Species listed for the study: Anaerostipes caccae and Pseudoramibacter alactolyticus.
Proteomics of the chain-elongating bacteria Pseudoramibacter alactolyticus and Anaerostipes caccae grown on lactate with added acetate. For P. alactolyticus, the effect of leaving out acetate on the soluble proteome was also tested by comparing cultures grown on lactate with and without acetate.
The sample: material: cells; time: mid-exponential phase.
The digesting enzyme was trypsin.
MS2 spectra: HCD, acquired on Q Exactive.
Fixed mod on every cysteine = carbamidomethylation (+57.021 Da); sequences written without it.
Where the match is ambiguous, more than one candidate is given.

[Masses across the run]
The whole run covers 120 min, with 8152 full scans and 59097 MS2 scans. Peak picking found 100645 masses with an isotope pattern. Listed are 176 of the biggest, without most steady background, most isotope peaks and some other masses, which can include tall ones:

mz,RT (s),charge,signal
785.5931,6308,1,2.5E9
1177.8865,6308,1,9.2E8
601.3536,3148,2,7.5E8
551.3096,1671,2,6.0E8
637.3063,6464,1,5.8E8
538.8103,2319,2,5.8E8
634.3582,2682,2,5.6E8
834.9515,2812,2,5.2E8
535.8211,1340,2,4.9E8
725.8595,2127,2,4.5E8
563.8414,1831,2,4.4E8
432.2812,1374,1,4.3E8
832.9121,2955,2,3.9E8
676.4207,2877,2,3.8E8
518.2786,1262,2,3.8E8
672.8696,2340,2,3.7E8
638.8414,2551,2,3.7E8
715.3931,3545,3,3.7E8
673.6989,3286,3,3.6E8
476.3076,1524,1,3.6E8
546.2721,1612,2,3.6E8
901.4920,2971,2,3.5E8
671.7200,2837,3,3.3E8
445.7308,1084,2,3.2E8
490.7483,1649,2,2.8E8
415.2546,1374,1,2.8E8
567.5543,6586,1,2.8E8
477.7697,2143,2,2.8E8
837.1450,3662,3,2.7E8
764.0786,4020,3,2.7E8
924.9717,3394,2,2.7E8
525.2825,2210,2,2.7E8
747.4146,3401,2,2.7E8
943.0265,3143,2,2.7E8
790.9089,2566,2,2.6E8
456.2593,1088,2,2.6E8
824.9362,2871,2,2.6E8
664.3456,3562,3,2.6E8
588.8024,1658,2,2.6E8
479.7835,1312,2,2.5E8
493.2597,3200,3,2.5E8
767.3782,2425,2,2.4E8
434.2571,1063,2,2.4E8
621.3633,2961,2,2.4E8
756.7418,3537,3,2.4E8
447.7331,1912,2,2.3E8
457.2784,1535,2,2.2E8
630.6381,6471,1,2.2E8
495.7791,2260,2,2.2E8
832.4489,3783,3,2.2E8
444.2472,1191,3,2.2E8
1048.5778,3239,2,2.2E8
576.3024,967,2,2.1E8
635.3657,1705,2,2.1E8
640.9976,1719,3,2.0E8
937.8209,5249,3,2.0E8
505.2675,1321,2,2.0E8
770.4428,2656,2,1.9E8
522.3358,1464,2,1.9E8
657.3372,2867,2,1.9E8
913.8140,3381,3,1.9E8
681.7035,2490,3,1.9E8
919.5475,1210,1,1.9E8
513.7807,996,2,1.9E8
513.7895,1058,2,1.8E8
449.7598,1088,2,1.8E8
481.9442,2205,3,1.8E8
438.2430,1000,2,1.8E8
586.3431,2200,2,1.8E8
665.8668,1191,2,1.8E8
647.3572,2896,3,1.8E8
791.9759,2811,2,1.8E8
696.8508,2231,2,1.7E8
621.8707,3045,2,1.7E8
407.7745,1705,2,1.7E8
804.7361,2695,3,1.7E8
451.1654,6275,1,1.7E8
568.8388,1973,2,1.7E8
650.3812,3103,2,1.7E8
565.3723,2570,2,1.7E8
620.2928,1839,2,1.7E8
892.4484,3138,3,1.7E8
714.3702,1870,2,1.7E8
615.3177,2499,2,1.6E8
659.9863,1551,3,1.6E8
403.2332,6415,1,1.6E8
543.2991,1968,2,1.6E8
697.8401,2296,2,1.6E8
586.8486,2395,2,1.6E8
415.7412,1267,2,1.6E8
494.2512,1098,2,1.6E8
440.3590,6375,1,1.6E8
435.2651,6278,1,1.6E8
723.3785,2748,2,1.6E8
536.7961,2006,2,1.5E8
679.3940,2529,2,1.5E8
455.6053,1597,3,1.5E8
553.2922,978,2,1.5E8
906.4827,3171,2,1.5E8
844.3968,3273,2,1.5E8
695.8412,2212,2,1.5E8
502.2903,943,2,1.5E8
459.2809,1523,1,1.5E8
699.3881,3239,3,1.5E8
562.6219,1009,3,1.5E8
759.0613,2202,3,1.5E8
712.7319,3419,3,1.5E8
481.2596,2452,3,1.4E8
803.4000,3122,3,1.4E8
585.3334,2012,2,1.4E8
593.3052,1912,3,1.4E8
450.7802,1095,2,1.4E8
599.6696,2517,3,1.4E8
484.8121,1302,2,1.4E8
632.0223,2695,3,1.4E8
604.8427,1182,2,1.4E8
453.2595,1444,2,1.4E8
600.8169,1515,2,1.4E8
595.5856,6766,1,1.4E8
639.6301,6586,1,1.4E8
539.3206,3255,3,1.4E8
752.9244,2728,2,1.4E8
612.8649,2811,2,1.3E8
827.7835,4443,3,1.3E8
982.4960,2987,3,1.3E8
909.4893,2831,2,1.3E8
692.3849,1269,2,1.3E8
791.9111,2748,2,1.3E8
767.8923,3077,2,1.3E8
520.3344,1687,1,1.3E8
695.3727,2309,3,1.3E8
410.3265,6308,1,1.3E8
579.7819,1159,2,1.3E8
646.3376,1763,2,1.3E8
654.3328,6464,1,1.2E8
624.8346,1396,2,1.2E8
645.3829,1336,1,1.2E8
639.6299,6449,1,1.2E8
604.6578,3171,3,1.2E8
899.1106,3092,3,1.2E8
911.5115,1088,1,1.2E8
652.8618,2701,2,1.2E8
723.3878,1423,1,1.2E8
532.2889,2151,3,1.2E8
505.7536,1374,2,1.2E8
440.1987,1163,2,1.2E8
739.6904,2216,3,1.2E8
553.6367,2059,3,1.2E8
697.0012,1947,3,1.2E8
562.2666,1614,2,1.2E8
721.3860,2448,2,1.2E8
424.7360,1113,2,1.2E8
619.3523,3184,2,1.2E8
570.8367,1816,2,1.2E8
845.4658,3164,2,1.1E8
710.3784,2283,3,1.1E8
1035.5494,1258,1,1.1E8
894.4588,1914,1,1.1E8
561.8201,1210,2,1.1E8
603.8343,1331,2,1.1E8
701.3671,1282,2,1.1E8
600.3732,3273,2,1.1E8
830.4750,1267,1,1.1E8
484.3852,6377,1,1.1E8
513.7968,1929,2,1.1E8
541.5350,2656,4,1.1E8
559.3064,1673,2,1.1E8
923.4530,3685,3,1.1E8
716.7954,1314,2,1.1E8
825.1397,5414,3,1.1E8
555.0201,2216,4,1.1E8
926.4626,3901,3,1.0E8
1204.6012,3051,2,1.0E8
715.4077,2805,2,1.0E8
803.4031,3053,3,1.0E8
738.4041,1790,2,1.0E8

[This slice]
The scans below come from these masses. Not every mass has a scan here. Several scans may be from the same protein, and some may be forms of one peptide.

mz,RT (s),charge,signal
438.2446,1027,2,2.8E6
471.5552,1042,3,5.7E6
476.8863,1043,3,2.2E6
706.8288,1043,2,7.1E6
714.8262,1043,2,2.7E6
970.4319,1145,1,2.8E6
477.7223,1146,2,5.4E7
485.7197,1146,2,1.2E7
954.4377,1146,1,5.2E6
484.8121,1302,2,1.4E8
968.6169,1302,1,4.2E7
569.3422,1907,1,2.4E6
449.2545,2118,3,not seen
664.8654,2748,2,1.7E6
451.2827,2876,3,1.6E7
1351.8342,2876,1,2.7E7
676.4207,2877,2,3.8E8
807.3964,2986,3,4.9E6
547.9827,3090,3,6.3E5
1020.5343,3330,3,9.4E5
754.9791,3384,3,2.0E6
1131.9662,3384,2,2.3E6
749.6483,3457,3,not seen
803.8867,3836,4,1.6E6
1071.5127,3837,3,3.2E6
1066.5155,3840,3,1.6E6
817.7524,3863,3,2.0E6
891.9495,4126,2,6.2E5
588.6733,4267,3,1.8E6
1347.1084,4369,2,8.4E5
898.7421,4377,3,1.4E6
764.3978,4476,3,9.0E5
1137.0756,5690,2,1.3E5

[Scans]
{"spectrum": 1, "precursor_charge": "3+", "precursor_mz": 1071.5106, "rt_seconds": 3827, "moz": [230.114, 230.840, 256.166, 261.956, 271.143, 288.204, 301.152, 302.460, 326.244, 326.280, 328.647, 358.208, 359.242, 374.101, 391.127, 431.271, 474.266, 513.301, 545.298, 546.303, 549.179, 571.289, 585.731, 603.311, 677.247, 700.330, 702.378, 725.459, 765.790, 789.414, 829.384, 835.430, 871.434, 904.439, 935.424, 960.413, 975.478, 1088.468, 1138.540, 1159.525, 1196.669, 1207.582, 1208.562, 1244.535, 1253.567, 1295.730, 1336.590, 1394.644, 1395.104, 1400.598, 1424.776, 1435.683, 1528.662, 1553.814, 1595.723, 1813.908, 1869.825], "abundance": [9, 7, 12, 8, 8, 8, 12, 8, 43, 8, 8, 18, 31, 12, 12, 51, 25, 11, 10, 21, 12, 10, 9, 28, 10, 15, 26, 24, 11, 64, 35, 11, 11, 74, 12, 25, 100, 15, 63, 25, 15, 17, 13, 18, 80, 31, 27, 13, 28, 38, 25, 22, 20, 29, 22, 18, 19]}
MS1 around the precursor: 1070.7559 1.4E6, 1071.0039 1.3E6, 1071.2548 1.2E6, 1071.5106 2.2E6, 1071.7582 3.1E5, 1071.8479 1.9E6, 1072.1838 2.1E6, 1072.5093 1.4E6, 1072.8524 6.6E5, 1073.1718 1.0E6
Leading candidate: VILVTQAPKDMVEEMQM[Oxidation]DYADSVEDAIR
ID confidence: 98%
Other candidates: -
Marked peaks: 288.204 is y2, 359.242 is y3, 474.266 is y4, 603.311 is y5, 702.378 is y6, 789.414 is y7, 904.439 is y8, 975.478 is y9, 1138.540 is y10, 1253.567 is y11, 1400.598 is y12, 1528.662 is y13, 1244.535 is y21²⁺, 326.244 is b3, 725.459 is b7, 1196.669 is b11, 1295.730 is b12, 1424.776 is b13, 1553.814 is b14, 230.114 is internal-TQ, 301.152 is internal-TQA, 391.127 is internal-QM[Oxidation]D, 571.289 is internal-PKDMV, 700.330 is internal-PKDMVE

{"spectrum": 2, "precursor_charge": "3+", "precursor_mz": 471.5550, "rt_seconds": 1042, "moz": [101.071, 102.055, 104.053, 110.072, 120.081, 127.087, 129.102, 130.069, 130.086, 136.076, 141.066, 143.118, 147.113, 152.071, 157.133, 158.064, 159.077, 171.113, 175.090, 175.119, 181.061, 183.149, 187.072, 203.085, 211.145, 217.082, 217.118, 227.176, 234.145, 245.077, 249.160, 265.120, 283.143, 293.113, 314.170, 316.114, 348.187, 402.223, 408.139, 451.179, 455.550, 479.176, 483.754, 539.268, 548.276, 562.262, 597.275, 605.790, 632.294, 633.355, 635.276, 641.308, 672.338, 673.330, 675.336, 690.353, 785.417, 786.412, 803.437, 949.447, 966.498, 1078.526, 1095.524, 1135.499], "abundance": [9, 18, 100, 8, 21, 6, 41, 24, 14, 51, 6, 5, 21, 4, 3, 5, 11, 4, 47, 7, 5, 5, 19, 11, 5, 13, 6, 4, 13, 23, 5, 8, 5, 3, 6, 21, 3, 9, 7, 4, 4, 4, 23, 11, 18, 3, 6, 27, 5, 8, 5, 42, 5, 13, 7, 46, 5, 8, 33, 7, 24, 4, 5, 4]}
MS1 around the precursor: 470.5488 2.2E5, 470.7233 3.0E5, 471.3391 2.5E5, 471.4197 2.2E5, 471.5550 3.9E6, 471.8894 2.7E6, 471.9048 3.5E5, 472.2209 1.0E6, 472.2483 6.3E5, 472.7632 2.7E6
Leading candidate: MADEYLGRENSK
ID confidence: 99%
Other candidates: -
Marked peaks: 147.113 is y1, 234.145 is y2, 348.187 is y3, 690.353 is y6, 803.437 is y7, 402.223 is y7²⁺, 966.498 is y8, 483.754 is y8²⁺, 548.276 is y9²⁺, 605.790 is y10²⁺, 641.308 is y11²⁺, 203.085 is b2, 129.102 is y1-H2O, 130.086 is y1-NH3, 217.118 is y2-NH3, 672.338 is y6-H2O, 673.330 is y6-NH3, 786.412 is y7-NH3, 1078.526 is y9-NH3, 539.268 is y9-H2O²⁺, 597.275 is y10-NH3²⁺, 175.090 is a2, 143.118 is internal-LG-CO, 159.077 is internal-AD-CO, 171.113 is internal-LG, 187.072 is internal-AD, 217.082 is internal-DE-CO, 245.077 is internal-DE, 265.120 is internal-EY-CO, 293.113 is internal-EY, 316.114 is internal-ADE, 408.139 is internal-DEY, 479.176 is internal-ADEY, 102.055 is Imm-E, 104.053 is Imm-M, 136.076 is Imm-Y

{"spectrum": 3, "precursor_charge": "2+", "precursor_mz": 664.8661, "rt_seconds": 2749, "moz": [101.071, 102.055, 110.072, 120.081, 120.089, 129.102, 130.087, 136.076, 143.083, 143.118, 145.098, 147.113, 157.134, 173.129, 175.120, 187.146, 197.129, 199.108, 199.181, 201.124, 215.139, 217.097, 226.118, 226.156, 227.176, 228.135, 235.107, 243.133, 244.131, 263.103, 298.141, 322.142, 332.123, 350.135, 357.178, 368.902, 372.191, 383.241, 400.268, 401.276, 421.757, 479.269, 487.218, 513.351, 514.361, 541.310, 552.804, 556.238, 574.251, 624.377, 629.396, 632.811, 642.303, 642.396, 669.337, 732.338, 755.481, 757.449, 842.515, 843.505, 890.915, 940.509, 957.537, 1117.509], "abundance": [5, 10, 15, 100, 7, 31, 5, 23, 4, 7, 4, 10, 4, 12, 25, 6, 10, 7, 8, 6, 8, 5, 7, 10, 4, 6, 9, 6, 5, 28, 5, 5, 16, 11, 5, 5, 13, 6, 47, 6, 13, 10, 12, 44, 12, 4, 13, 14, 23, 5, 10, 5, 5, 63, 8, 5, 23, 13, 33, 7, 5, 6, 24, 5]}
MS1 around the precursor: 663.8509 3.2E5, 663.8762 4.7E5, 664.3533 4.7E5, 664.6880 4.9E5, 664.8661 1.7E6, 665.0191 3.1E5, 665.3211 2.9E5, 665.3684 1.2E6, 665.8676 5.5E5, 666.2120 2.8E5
Leading candidate: [Gln->pyro-Glu]-QIFDSIELPKR
ID confidence: 99%
Other candidates: -
Marked peaks: 175.120 is y1, 400.268 is y3, 513.351 is y4, 642.396 is y5, 755.481 is y6, 842.515 is y7, 421.757 is y7²⁺, 957.537 is y8, 479.269 is y8²⁺, 552.804 is y9²⁺, 372.191 is b3, 487.218 is b4, 574.251 is b5, 383.241 is y3-NH3, 624.377 is y5-H2O, 940.509 is y8-NH3, 556.238 is b5-H2O, 669.337 is b6-H2O, 197.129 is a2, 173.129 is internal-SI-CO, 201.124 is internal-SI, 215.139 is internal-IE-CO, 226.156 is internal-PK, 235.107 is internal-FD-CO, 243.133 is internal-IE, 263.103 is internal-FD, 332.123 is internal-FDS-H2O, 350.135 is internal-FDS, 101.071 is Imm-Q, 102.055 is Imm-E, 120.081 is Imm-F

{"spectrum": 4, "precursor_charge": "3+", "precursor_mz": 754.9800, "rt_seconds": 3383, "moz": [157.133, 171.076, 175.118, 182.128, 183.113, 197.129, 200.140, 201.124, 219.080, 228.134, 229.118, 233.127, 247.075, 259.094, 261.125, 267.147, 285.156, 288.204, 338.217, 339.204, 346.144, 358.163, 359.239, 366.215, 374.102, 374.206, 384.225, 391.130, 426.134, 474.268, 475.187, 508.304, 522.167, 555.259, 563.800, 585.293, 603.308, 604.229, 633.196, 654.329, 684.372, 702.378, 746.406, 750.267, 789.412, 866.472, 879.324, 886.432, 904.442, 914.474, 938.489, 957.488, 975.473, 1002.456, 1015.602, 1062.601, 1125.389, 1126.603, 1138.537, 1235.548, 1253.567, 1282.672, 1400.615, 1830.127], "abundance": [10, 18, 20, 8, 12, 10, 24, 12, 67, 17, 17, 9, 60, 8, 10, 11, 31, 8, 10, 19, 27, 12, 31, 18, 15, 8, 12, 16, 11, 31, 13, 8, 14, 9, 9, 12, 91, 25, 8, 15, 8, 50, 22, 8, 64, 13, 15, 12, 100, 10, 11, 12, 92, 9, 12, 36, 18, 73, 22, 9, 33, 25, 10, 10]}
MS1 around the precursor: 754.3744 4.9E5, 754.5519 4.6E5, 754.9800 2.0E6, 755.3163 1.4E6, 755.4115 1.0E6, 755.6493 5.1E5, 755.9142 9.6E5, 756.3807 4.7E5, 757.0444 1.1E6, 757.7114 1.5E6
Against scan 1, this peptide measures about 949.59 Da lighter. Recurring here: scan 1's y4, y5, y6, y7, y8, y9, y10 and y11. Shifted by that mass: scan 1's b11 to 247.075 (b2 here), b12 to 346.144 (b3 here), b13 to 475.187 (b4 here), b14 to 604.229 (b5 here).
Leading candidate: DMVEEM[Oxidation]QMDYADSVEDAIR
ID confidence: 95%
Other candidates: DMVEEMQM[Oxidation]DYADSVEDAIR, 5%
Marked peaks for the leading candidate: 175.118 is y1, 288.204 is y2, 359.239 is y3, 474.268 is y4, 603.308 is y5, 702.378 is y6, 789.412 is y7, 904.442 is y8, 975.473 is y9, 1138.537 is y10, 1253.567 is y11, 247.075 is b2, 346.144 is b3, 475.187 is b4, 604.229 is b5, 879.324 is b7, 1125.389 is b9, 585.293 is y5-H2O, 684.372 is y6-H2O, 886.432 is y8-H2O, 1235.548 is y11-H2O, 219.080 is a2, 201.124 is internal-VE-CO, 229.118 is internal-VE, 259.094 is internal-EE, 358.163 is internal-VEE, 522.167 is internal-M[Oxidation]QMD
Another precursor seems to contribute: QVGVPYIVVFM[Oxidation]NK (2+, m/z 755.41): 228.134 is b2, 285.156 is b3, 384.225 is b4, 555.259 is y4, 654.329 is y5, 1126.603 is y9

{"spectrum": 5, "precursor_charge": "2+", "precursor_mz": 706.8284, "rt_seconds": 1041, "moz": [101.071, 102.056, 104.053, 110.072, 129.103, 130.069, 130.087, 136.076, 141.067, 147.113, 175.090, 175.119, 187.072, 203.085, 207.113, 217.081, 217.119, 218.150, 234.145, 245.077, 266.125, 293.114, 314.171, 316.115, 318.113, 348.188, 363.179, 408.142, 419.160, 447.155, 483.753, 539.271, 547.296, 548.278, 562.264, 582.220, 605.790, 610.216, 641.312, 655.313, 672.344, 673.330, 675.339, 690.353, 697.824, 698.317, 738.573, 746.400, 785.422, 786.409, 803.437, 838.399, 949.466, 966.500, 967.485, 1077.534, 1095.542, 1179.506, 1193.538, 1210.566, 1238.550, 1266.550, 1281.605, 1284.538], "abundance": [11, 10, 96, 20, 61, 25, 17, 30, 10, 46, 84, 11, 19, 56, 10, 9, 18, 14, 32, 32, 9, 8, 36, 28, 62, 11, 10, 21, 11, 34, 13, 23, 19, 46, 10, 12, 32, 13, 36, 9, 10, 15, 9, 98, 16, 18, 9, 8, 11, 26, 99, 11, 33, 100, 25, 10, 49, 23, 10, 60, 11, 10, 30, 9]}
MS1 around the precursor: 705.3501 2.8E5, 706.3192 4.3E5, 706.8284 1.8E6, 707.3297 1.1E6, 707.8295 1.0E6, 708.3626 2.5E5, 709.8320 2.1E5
Same neutral mass as scan 2, at another charge and at about the same time. Shared peaks include scan 2's y3, y6, y7, y8, y8²⁺, y9²⁺, y10²⁺ and y11²⁺.
Leading candidate: MADEYLGRENSK
ID confidence: 99%
Other candidates: -
Marked peaks: 147.113 is y1, 234.145 is y2, 348.188 is y3, 690.353 is y6, 803.437 is y7, 966.500 is y8, 483.753 is y8²⁺, 1095.542 is y9, 548.278 is y9²⁺, 1210.566 is y10, 605.790 is y10²⁺, 1281.605 is y11, 641.312 is y11²⁺, 203.085 is b2, 318.113 is b3, 447.155 is b4, 610.216 is b5, 1179.506 is b10, 1266.550 is b11, 129.103 is y1-H2O, 130.087 is y1-NH3, 217.119 is y2-NH3, 672.344 is y6-H2O, 673.330 is y6-NH3, 785.422 is y7-H2O, 786.409 is y7-NH3, 949.466 is y8-NH3, 1077.534 is y9-H2O, 539.271 is y9-H2O²⁺, 1193.538 is y10-NH3, 175.090 is a2, 419.160 is a4, 582.220 is a5, 1238.550 is a11, 697.824 is p-H2O²⁺, 698.317 is p-NH3²⁺, 187.072 is internal-AD, 217.081 is internal-DE-CO, 245.077 is internal-DE, 293.114 is internal-EY, 316.115 is internal-ADE, 408.142 is internal-DEY, 102.056 is Imm-E, 104.053 is Imm-M, 136.076 is Imm-Y

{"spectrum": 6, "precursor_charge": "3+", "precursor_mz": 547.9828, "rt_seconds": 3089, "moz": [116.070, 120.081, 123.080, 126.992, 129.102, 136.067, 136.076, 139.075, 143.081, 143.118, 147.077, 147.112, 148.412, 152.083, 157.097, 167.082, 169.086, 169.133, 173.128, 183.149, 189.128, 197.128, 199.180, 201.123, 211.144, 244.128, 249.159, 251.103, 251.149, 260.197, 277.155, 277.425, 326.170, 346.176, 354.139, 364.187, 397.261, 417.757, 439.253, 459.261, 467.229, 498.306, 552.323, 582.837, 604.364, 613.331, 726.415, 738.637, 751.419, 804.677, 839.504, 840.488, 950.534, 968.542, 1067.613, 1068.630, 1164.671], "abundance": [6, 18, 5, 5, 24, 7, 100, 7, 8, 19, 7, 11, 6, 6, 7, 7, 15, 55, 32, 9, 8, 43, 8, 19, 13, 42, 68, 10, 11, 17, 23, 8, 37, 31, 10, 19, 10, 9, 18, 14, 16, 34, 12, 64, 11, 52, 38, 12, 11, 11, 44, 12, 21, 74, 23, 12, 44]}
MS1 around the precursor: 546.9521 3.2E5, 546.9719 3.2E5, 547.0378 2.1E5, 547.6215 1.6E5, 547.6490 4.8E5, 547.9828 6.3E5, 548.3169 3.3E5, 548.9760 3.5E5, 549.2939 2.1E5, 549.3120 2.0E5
Leading candidate: IYSIPVELIDTHLK at M+1
ID confidence: 99%
Other candidates: -
Marked peaks: 147.112 is y1, 260.197 is y2, 397.261 is y3, 498.306 is y4, 613.331 is y5, 726.415 is y6, 839.504 is y7, 968.542 is y8, 1067.613 is y9, 1164.671 is y10, 582.837 is y10²⁺, 277.155 is b2, 364.187 is b3, 129.102 is y1-H2O, 950.534 is y8-H2O, 346.176 is b3-H2O, 459.261 is b4-H2O, 249.159 is a2, 169.133 is internal-PV-CO, 173.128 is internal-SI-CO, 183.149 is internal-IP-CO, 197.128 is internal-PV, 201.123 is internal-SI, 211.144 is internal-IP, 251.103 is internal-YS, 251.149 is internal-HL, 326.170 is internal-PVE, 354.139 is internal-DTH, 439.253 is internal-IPVE, 467.229 is internal-IDTH, 136.076 is Imm-Y

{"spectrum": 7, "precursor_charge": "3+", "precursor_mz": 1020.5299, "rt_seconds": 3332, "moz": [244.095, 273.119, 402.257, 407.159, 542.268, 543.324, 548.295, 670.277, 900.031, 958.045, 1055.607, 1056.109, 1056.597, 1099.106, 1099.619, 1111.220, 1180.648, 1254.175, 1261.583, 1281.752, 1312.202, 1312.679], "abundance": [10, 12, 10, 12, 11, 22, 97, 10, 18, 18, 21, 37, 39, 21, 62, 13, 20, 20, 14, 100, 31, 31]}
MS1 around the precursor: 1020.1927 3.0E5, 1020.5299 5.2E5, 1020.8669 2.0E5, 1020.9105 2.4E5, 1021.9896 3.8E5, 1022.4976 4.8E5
Leading candidate: GSAGYDFYSPVDFELKPGETIKIPTGIR at M+2
ID confidence: 90%
Other candidates: -
Marked peaks: 543.324 is y5, 1281.752 is y12, 900.031 is y16²⁺, 1055.607 is y19²⁺, 1099.106 is y20²⁺, 1180.648 is y21²⁺, 1254.175 is y22²⁺, 273.119 is b4, 407.159 is internal-AGYD, 1056.109 is y19²⁺ 13C

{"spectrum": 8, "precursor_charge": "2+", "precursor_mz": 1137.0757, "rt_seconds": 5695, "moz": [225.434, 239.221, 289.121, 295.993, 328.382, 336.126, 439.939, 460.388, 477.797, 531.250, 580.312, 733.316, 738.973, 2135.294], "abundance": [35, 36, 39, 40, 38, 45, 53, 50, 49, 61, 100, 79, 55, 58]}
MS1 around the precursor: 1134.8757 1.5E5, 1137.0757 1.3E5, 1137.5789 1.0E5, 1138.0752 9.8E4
Leading candidate: [Gln->pyro-Glu]-QVIANAISNAVSYLLSDPSGDR
ID confidence: 25%
Other candidates: -
Marked peaks: 531.250 is y5, 733.316 is y7, 580.312 is b6

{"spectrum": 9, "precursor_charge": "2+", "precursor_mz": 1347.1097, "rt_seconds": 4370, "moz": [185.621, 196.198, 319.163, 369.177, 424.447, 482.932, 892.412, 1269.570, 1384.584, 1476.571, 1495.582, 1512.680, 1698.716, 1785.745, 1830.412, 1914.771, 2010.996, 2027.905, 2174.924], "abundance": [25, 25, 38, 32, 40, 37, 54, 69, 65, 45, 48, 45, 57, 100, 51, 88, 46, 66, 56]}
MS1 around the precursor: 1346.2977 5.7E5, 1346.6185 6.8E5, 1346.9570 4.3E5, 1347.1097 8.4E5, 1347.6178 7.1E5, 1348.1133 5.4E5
Leading candidate: VSFGQFLESWQDTFEGTSEDEVR
ID confidence: 90%
Other candidates: -
Marked peaks: 892.412 is y8, 1269.570 is y11, 1384.584 is y12, 1698.716 is y14, 1785.745 is y15, 1914.771 is y16, 2027.905 is y17, 2174.924 is y18

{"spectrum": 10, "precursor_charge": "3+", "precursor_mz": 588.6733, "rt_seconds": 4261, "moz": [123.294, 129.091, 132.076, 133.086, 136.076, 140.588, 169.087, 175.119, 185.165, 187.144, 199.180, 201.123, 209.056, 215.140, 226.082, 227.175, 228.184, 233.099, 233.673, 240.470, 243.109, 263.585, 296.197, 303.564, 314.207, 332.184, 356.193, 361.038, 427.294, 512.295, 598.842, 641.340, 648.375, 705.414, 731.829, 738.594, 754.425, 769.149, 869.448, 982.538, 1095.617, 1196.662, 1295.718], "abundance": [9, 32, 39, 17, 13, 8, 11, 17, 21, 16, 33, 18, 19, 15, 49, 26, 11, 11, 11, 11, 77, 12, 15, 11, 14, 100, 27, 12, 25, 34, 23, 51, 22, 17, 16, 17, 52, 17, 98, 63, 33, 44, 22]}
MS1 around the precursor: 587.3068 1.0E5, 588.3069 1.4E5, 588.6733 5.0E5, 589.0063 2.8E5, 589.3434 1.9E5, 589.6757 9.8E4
Leading candidate: NQLIVTLLDLESHLR
ID confidence: 99%
Other candidates: -
Marked peaks: 175.119 is y1, 512.295 is y4, 641.340 is y5, 754.425 is y6, 869.448 is y7, 982.538 is y8, 1095.617 is y9, 1196.662 is y10, 598.842 is y10²⁺, 1295.718 is y11, 648.375 is y11²⁺, 243.109 is b2, 356.193 is b3, 226.082 is b2-NH3, 187.144 is internal-TL-CO, 199.180 is internal-LI-CO, 201.123 is internal-VT, 215.140 is internal-TL, 227.175 is internal-LI, 296.197 is internal-IVT-H2O, 314.207 is internal-IVT, 427.294 is internal-LIVT

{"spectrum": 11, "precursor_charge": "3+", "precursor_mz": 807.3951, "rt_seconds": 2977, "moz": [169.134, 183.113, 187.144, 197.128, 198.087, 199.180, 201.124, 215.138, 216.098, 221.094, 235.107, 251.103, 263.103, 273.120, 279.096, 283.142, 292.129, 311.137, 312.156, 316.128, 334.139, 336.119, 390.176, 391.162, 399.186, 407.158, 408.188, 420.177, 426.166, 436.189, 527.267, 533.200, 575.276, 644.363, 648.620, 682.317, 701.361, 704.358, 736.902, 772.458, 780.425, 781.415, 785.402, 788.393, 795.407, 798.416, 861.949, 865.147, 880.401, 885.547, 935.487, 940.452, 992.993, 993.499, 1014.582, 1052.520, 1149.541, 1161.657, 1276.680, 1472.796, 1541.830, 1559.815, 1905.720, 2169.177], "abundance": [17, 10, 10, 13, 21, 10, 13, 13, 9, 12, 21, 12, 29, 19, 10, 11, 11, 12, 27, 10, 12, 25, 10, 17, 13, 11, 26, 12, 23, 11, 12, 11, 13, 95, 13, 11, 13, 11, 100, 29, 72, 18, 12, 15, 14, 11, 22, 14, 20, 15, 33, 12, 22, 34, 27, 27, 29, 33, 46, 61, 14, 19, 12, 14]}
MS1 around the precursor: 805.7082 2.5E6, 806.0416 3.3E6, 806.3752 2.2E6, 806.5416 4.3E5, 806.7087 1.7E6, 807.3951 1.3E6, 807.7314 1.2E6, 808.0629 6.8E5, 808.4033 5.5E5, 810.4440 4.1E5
Leading candidate: GSAGYDFYSPVDFELKPGETIK
ID confidence: 99%
Other candidates: -
Marked peaks: 644.363 is y6, 772.458 is y7, 885.547 is y8, 1014.582 is y9, 1161.657 is y10, 1276.680 is y11, 1472.796 is y13, 736.902 is y13²⁺, 1559.815 is y14, 780.425 is y14²⁺, 861.949 is y15²⁺, 935.487 is y16²⁺, 992.993 is y17²⁺, 216.098 is b3, 273.120 is b4, 436.189 is b5, 1541.830 is y14-H2O, 198.087 is b3-H2O, 533.200 is b6-H2O, 880.401 is b16-NH3²⁺, 408.188 is a5, 169.134 is internal-PV-CO, 187.144 is internal-TI-CO, 197.128 is internal-PV, 215.138 is internal-TI, 221.094 is internal-GY, 235.107 is internal-DF-CO, 251.103 is internal-YS, 263.103 is internal-DF, 279.096 is internal-YD, 283.142 is internal-FY-CO, 292.129 is internal-AGY, 311.137 is internal-FY, 312.156 is internal-PVD, 336.119 is internal-GYD, 399.186 is internal-SPVD, 407.158 is internal-AGYD, 426.166 is internal-YDF, 993.499 is y17²⁺ 13C

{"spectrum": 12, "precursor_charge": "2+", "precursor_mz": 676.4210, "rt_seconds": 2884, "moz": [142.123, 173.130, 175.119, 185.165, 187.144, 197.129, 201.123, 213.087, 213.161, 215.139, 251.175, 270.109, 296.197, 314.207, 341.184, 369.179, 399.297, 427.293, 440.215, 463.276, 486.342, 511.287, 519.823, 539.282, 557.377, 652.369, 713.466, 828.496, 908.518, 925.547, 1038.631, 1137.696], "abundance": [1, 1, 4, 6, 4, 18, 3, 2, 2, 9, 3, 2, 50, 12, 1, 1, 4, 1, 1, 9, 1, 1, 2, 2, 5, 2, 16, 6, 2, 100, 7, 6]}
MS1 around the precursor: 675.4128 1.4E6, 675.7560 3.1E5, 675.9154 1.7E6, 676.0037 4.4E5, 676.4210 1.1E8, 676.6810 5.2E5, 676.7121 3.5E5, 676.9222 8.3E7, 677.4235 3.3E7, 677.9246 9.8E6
Leading candidate: ITVIPDGVAVIVR
ID confidence: 99%
Other candidates: -
Marked peaks: 175.119 is y1, 486.342 is y4, 557.377 is y5, 713.466 is y7, 828.496 is y8, 925.547 is y9, 463.276 is y9²⁺, 1038.631 is y10, 519.823 is y10²⁺, 1137.696 is y11, 215.139 is b2, 314.207 is b3, 427.293 is b4, 908.518 is y9-NH3, 197.129 is b2-H2O, 296.197 is b3-H2O, 187.144 is a2, 399.297 is a4, 173.130 is internal-TV-CO, 185.165 is internal-VI-CO, 201.123 is internal-TV, 213.087 is internal-PD, 213.161 is internal-VI, 270.109 is internal-PDG, 369.179 is internal-PDGV, 440.215 is internal-PDGVA, 539.282 is internal-PDGVAV

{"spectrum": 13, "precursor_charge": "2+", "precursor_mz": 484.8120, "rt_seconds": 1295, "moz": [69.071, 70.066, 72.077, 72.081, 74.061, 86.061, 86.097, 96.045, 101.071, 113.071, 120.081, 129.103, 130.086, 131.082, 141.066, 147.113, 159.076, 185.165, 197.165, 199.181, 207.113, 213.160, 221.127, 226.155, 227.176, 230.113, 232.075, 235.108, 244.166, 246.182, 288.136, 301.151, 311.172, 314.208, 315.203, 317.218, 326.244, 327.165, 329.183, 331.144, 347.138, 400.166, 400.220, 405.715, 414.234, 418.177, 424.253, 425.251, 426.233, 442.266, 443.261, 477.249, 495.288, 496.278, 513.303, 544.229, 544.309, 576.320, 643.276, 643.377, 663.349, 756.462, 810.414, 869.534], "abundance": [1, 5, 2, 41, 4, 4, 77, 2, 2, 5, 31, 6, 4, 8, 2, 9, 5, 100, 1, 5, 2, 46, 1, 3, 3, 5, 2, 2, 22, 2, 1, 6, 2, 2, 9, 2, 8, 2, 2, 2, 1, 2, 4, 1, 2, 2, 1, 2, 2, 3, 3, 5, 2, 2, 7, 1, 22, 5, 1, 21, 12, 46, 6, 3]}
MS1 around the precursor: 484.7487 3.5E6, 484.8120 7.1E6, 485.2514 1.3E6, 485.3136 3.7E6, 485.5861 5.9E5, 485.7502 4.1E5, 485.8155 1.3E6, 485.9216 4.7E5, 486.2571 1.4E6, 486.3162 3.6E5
Leading candidate: VILVTQAPK
ID confidence: 99%
Other candidates: -
Marked peaks: 147.113 is y1, 244.166 is y2, 315.203 is y3, 443.261 is y4, 544.309 is y5, 643.377 is y6, 756.462 is y7, 213.160 is b2, 326.244 is b3, 129.103 is y1-H2O, 130.086 is y1-NH3, 226.155 is y2-H2O, 425.251 is y4-H2O, 426.233 is y4-NH3, 185.165 is a2, 199.181 is internal-IL-CO, 227.176 is internal-IL, 230.113 is internal-TQ, 301.151 is internal-TQA, 311.172 is internal-VTQ-H2O, 314.208 is internal-LVT, 329.183 is internal-VTQ, 400.220 is internal-VTQA, 442.266 is internal-LVTQ, 70.066 is Imm-P, 72.081 is Imm-V, 74.061 is Imm-T, 86.097 is Imm-L/I, 101.071 is Imm-Q
Another precursor seems to contribute: GTFSVCAVK (2+, m/z 484.75): 159.076 is b2, 246.182 is y2, 317.218 is y3, 477.249 is y4, 576.320 is y5, 663.349 is y6, 810.414 is y7

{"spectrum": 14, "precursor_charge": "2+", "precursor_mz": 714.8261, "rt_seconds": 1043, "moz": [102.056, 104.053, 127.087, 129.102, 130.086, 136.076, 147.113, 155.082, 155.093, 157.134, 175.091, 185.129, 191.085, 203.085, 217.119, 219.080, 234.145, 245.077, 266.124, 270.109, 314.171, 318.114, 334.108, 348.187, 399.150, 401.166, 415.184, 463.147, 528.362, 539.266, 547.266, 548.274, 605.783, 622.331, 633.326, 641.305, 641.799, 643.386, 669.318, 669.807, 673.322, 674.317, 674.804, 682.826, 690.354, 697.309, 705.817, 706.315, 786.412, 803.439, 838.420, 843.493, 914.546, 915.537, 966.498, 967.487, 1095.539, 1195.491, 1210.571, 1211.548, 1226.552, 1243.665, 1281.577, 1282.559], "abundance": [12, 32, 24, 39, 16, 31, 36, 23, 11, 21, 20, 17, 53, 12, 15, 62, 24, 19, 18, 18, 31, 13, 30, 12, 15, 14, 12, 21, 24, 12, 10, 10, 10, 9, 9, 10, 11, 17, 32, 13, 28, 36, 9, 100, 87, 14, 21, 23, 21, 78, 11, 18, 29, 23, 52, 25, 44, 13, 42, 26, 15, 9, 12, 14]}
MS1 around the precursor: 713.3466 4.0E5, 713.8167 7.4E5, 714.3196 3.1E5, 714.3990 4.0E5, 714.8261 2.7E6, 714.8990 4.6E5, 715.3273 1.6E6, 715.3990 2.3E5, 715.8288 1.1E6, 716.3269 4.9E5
Relative to scan 2, the neutral mass is about 15.99 Da heavier. Shared peaks include that scan's y2, y3, y6, y7, y8, y9²⁺, y10²⁺ and y11²⁺. Shifted by that mass: scan 2's b2 to 219.080.
Leading candidate: M[Oxidation]ADEYLGRENSK
ID confidence: 99%
Other candidates: -
Marked peaks: 147.113 is y1, 234.145 is y2, 348.187 is y3, 633.326 is y5, 690.354 is y6, 803.439 is y7, 966.498 is y8, 1095.539 is y9, 548.274 is y9²⁺, 1210.571 is y10, 605.783 is y10²⁺, 641.305 is y11²⁺, 219.080 is b2, 334.108 is b3, 463.147 is b4, 1195.491 is b10, 129.102 is y1-H2O, 130.086 is y1-NH3, 217.119 is y2-NH3, 673.322 is y6-NH3, 786.412 is y7-NH3, 539.266 is y9-H2O²⁺, 155.082 is b2-CH4SO, 270.109 is b3-CH4SO, 399.150 is b4-CH4SO, 191.085 is a2, 682.826 is p-CH4SO²⁺, 705.817 is p-H2O²⁺, 706.315 is p-NH3²⁺, 245.077 is internal-DE, 102.056 is Imm-E, 104.053 is Imm-M, 136.076 is Imm-Y

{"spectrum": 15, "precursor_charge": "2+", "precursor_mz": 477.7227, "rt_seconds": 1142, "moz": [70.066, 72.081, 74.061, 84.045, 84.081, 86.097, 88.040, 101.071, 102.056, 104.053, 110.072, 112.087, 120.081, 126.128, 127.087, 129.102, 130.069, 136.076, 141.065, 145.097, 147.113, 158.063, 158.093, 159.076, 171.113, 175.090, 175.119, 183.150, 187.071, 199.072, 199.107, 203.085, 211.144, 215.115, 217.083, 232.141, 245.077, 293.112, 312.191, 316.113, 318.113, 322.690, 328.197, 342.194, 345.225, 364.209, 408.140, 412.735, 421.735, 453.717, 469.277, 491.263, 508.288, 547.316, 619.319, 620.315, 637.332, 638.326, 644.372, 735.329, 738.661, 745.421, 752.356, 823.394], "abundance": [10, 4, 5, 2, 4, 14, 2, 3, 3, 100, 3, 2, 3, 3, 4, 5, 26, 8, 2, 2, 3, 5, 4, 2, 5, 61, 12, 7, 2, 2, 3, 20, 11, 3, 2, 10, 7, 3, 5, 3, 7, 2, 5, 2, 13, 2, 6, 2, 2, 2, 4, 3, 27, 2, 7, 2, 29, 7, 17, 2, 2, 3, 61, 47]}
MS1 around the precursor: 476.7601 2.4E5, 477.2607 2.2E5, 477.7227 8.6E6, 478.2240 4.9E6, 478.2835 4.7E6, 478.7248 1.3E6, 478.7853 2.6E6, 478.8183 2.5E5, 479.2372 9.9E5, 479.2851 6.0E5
Relative to scan 5, the neutral mass is about 458.21 Da lighter. Shared peaks include scan 5's b2 and b3. Moved by the same mass: scan 5's y6 to 232.141 (y2 here), y7 to 345.225 (y3 here), y8 to 508.288 (y4 here), y9 to 637.332 (y5 here), y10 to 752.356 (y6 here).
Leading candidate: MADEYLGR
ID confidence: 99%
Other candidates: -
Marked peaks: 175.119 is y1, 232.141 is y2, 345.225 is y3, 508.288 is y4, 637.332 is y5, 752.356 is y6, 823.394 is y7, 203.085 is b2, 318.113 is b3, 158.093 is y1-NH3, 215.115 is y2-NH3, 328.197 is y3-NH3, 491.263 is y4-NH3, 619.319 is y5-H2O, 735.329 is y6-NH3, 175.090 is a2, 159.076 is internal-AD-CO, 171.113 is internal-LG, 187.071 is internal-AD, 217.083 is internal-DE-CO, 245.077 is internal-DE, 293.112 is internal-EY, 316.113 is internal-ADE, 408.140 is internal-DEY, 84.045 is Imm-E-H2O, 86.097 is Imm-L/I, 88.040 is Imm-D, 102.056 is Imm-E, 104.053 is Imm-M, 112.087 is Imm-R-NH3, 136.076 is Imm-Y

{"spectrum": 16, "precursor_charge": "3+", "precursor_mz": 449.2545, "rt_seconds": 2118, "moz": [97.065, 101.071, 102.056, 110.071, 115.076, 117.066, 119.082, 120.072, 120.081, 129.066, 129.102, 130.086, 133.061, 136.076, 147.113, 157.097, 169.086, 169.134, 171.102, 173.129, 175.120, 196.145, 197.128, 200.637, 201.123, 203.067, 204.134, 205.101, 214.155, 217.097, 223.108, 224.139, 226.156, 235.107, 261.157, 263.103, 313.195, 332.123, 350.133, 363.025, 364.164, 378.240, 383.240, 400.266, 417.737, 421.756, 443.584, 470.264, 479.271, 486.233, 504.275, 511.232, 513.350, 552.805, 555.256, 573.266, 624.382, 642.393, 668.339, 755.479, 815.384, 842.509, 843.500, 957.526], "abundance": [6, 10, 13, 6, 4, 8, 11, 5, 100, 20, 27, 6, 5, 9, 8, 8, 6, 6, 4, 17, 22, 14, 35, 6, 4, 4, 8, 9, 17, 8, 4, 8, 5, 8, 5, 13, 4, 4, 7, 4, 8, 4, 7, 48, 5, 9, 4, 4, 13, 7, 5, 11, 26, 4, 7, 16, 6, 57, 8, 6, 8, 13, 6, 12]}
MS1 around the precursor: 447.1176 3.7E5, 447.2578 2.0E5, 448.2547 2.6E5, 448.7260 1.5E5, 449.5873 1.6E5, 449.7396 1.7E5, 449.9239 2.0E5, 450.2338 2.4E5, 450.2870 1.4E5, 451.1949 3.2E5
Compared with scan 3, the neutral mass is about 17.02 Da heavier. Recurring here: that scan's y3, y4, y5, y6, y7, y7²⁺, y8²⁺ and y9²⁺.
Leading candidate: QIFDSIELPKR
ID confidence: 99%
Other candidates: -
Marked peaks: 175.120 is y1, 400.266 is y3, 200.637 is y3²⁺, 513.350 is y4, 642.393 is y5, 755.479 is y6, 378.240 is y6²⁺, 842.509 is y7, 421.756 is y7²⁺, 479.271 is y8²⁺, 552.805 is y9²⁺, 383.240 is y3-NH3, 624.382 is y5-H2O, 470.264 is y8-H2O²⁺, 224.139 is b2-H2O, 486.233 is b4-H2O, 573.266 is b5-H2O, 101.071 is a1, 214.155 is a2, 173.129 is internal-SI-CO, 201.123 is internal-SI, 203.067 is internal-DS, 226.156 is internal-PK, 235.107 is internal-FD-CO, 263.103 is internal-FD, 332.123 is internal-FDS-H2O, 350.133 is internal-FDS, 102.056 is Imm-E, 120.081 is Imm-F

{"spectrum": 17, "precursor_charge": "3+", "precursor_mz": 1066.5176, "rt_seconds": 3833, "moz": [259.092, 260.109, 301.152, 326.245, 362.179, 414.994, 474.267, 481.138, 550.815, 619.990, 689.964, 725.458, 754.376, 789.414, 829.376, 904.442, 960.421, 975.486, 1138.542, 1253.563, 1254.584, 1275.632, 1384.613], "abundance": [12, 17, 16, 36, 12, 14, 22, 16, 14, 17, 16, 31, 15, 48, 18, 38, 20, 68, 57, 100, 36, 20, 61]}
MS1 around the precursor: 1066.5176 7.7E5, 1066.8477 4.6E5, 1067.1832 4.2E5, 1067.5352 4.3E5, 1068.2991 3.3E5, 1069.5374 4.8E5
Leading candidate: VILVTQAPKDMVEEMQMDYADSVEDAIR at M+1
ID confidence: 90%
Other candidates: -
Marked peaks: 474.267 is y4, 789.414 is y7, 904.442 is y8, 975.486 is y9, 1138.542 is y10, 1253.563 is y11, 1384.613 is y12, 326.245 is b3, 725.458 is b7, 259.092 is internal-EE, 260.109 is internal-MQ, 301.152 is internal-TQA

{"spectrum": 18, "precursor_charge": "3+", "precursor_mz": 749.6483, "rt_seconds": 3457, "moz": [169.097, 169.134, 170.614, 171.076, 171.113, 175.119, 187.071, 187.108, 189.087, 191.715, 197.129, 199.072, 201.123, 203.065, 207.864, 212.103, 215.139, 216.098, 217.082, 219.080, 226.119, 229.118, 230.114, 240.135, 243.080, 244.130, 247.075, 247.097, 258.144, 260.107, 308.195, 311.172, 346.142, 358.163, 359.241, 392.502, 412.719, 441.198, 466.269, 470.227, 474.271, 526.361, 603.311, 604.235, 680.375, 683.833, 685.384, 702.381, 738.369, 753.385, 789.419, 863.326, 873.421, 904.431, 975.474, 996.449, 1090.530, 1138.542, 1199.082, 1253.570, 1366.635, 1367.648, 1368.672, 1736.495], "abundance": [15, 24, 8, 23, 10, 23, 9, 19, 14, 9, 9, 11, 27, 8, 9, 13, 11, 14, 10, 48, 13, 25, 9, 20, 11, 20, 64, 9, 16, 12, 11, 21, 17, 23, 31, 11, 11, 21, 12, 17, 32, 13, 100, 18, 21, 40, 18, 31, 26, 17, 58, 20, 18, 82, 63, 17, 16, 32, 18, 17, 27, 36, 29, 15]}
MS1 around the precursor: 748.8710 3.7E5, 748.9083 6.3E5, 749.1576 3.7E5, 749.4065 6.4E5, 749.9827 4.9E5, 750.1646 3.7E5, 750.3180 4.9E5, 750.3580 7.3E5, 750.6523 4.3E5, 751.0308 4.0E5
Relative to scan 4, this peptide measures about 16.00 Da lighter. Shared peaks include scan 4's y4, y5, y6, y7, y8, y9, y10 and y11. Moved by the same mass: that scan's b7 to 863.326.
Leading candidate: DMVEEMQMDYADSVEDAIR
ID confidence: 99%
Other candidates: -
Marked peaks: 175.119 is y1, 359.241 is y3, 474.271 is y4, 603.311 is y5, 702.381 is y6, 789.419 is y7, 904.431 is y8, 975.474 is y9, 1138.542 is y10, 1253.570 is y11, 247.075 is b2, 346.142 is b3, 604.235 is b5, 863.326 is b7, 219.080 is a2, 169.097 is internal-SV-H2O, 187.071 is internal-AD, 187.108 is internal-SV, 201.123 is internal-VE-CO, 203.065 is internal-DS, 229.118 is internal-VE, 260.107 is internal-MQ, 358.163 is internal-VEE

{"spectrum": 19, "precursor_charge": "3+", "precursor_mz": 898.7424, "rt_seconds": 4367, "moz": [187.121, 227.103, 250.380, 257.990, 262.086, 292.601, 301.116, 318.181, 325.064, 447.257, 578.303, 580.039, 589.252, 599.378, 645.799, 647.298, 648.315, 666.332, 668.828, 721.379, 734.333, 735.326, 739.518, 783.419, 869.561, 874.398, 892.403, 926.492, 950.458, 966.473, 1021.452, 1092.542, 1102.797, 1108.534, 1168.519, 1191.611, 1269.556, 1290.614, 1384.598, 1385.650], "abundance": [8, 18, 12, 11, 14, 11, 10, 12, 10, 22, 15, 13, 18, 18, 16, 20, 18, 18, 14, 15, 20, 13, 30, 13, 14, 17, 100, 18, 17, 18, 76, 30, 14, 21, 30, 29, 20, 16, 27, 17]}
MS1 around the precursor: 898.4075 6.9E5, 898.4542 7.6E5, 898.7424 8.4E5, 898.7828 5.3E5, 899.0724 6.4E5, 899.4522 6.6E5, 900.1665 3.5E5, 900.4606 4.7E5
Leading candidate: VSFGQFLESWQDTFEGTSEDEVR at M+1
ID confidence: 90%
Other candidates: -
Marked peaks: 647.298 is y5, 734.333 is y6, 892.403 is y8, 1021.452 is y9, 1168.519 is y10, 1269.556 is y11, 1384.598 is y12, 666.332 is b6, 874.398 is y8-H2O, 648.315 is b6-H2O

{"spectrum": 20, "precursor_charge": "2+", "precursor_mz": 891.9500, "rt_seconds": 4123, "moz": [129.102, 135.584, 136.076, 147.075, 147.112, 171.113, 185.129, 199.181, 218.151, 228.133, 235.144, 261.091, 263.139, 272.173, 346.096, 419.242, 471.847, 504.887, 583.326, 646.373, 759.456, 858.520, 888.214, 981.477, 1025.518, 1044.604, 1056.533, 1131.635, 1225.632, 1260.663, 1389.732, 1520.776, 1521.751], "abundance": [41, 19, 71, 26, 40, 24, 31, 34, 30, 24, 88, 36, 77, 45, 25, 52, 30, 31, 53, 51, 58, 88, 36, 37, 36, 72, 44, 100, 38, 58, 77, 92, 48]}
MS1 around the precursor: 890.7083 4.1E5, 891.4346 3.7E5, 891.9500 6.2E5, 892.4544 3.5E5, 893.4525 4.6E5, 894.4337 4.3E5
Leading candidate: VYMEESWVLNLFPR
ID confidence: 99%
Other candidates: -
Marked peaks: 272.173 is y2, 419.242 is y3, 646.373 is y5, 759.456 is y6, 858.520 is y7, 1044.604 is y8, 1131.635 is y9, 1260.663 is y10, 1389.732 is y11, 1520.776 is y12, 263.139 is b2, 235.144 is a2, 261.091 is internal-ME, 136.076 is Imm-Y

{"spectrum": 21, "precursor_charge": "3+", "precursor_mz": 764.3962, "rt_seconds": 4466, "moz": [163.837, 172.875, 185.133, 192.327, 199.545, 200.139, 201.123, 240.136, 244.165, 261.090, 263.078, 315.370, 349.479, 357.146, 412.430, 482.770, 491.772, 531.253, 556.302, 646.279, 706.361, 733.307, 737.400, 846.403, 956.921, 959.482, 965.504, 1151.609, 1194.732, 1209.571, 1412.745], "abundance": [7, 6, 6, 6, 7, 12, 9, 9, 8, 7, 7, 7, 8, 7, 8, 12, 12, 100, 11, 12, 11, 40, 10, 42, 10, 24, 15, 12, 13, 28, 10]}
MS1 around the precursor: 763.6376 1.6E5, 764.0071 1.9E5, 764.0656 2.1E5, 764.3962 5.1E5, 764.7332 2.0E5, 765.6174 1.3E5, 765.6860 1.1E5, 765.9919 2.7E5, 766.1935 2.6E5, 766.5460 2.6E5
Leading candidate: QVIANAISNAVSYLLSDPSGDR at M+1
ID confidence: 90%
Other candidates: -
Marked peaks: 531.253 is y5, 646.279 is y6, 733.307 is y7, 846.403 is y8, 959.482 is y9, 1209.571 is y11, 965.504 is b10-NH3, 1151.609 is b12-NH3, 200.139 is a2, 201.123 is internal-IS

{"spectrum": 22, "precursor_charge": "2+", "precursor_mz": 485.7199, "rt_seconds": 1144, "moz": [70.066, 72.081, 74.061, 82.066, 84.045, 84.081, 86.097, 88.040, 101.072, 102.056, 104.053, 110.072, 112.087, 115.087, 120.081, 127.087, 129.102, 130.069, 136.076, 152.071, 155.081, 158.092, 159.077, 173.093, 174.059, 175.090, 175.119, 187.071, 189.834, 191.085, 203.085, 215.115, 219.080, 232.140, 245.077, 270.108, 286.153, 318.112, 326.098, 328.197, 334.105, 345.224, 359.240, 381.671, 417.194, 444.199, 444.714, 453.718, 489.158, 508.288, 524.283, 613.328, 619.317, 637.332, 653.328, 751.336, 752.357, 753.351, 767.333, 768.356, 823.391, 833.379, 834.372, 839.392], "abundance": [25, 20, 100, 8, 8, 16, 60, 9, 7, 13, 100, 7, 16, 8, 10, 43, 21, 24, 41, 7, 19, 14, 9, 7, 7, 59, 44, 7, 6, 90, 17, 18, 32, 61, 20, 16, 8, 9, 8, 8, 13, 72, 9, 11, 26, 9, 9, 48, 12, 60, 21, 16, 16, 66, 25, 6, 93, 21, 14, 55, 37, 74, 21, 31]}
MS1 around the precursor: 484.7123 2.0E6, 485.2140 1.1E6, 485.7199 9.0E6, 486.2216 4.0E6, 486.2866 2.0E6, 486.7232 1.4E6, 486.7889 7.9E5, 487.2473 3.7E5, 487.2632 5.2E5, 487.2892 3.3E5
Against scan 15, this peptide measures about 15.99 Da heavier. Recurring here: that scan's y1, y2, y3, y4, y5, y6 and y7. Moved by the same mass: scan 15's b2 to 219.080, b3 to 334.105.
Leading candidate: M[Oxidation]ADEYLGR
ID confidence: 99%
Other candidates: -
Marked peaks: 175.119 is y1, 232.140 is y2, 345.224 is y3, 508.288 is y4, 637.332 is y5, 752.357 is y6, 823.391 is y7, 219.080 is b2, 334.105 is b3, 158.092 is y1-NH3, 215.115 is y2-NH3, 328.197 is y3-NH3, 619.317 is y5-H2O, 155.081 is b2-CH4SO, 270.108 is b3-CH4SO, 191.085 is a2, 453.718 is p-CH4SO²⁺, 159.077 is internal-AD-CO, 187.071 is internal-AD, 245.077 is internal-DE, 84.045 is Imm-E-H2O, 86.097 is Imm-L/I, 88.040 is Imm-D, 102.056 is Imm-E, 104.053 is Imm-M, 112.087 is Imm-R-NH3, 136.076 is Imm-Y

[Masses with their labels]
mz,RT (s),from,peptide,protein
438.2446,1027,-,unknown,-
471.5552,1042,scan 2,MADEYLGRENSK,Uncharacterized protein (B0MCQ2)
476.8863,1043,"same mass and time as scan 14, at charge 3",M[Oxidation]ADEYLGRENSK,Uncharacterized protein (B0MCQ2)
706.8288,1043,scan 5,MADEYLGRENSK,Uncharacterized protein (B0MCQ2)
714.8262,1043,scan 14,M[Oxidation]ADEYLGRENSK,Uncharacterized protein (B0MCQ2)
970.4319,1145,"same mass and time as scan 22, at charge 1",M[Oxidation]ADEYLGR,Uncharacterized protein (B0MCQ2)
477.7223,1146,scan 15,MADEYLGR,Uncharacterized protein (B0MCQ2)
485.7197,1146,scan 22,M[Oxidation]ADEYLGR,Uncharacterized protein (B0MCQ2)
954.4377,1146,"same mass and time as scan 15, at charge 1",MADEYLGR,Uncharacterized protein (B0MCQ2)
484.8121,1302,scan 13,VILVTQAPK,Uncharacterized protein (B0MCQ2)
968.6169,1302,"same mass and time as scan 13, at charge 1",VILVTQAPK,Uncharacterized protein (B0MCQ2)
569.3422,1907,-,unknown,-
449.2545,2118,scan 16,QIFDSIELPKR,dut
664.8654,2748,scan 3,[Gln->pyro-Glu]-QIFDSIELPKR,dut
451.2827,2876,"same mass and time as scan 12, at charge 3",ITVIPDGVAVIVR,Uncharacterized protein (B0MCQ2)
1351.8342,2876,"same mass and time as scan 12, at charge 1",ITVIPDGVAVIVR,Uncharacterized protein (B0MCQ2)
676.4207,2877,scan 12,ITVIPDGVAVIVR,Uncharacterized protein (B0MCQ2)
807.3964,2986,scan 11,GSAGYDFYSPVDFELKPGETIK,dut
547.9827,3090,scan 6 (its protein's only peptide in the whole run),IYSIPVELIDTHLK at M+1,Abi-like protein (B0MB90) (rests on one peptide)
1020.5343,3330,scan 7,GSAGYDFYSPVDFELKPGETIKIPTGIR at M+2,dut
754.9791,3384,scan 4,DMVEEM[Oxidation]QMDYADSVEDAIR (site uncertain),Uncharacterized protein (B0MCQ2)
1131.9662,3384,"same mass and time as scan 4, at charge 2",DMVEEM[Oxidation]QMDYADSVEDAIR (site uncertain),Uncharacterized protein (B0MCQ2)
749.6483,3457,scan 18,DMVEEMQMDYADSVEDAIR,Uncharacterized protein (B0MCQ2)
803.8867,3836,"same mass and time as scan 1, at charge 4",VILVTQAPKDMVEEMQM[Oxidation]DYADSVEDAIR,Uncharacterized protein (B0MCQ2)
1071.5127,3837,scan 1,VILVTQAPKDMVEEMQM[Oxidation]DYADSVEDAIR,Uncharacterized protein (B0MCQ2)
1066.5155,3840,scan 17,VILVTQAPKDMVEEMQMDYADSVEDAIR at M+1,Uncharacterized protein (B0MCQ2)
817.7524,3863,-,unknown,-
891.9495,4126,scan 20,VYMEESWVLNLFPR,dut
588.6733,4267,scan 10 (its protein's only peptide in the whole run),NQLIVTLLDLESHLR,Abi-like protein (B0MB90) (rests on one peptide)
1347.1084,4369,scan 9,VSFGQFLESWQDTFEGTSEDEVR,dut
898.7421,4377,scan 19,VSFGQFLESWQDTFEGTSEDEVR at M+1,dut
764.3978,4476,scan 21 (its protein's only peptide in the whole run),QVIANAISNAVSYLLSDPSGDR at M+1,Uncharacterized protein (B0MIU9) (rests on one peptide)
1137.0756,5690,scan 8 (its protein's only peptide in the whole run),[Gln->pyro-Glu]-QVIANAISNAVSYLLSDPSGDR (only a guess),"Uncharacterized protein (B0MIU9), if the peptide is right (rests on one peptide)"

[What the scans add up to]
- Scans 1, 2, 4, 5, 12, 13, 14, 15, 17, 18 and 22: 6 peptides of Uncharacterized protein (ANACAC_01344, B0MCQ2, Anaerostipes caccae). These scans cover residues 374-426 of its 429 residues.
- Scans 3, 7, 9, 11, 16, 19 and 20: 5 peptides of dUTP diphosphatase (dut, B0MH86, Anaerostipes caccae). These scans cover residues 10-43 and 47-88 of its 170 residues.
- Scans 6 and 10: 2 peptides of Abi-like protein (ANACAC_00817, B0MB90, Anaerostipes caccae). These scans cover residues 84-98 and 195-208 of its 322 residues.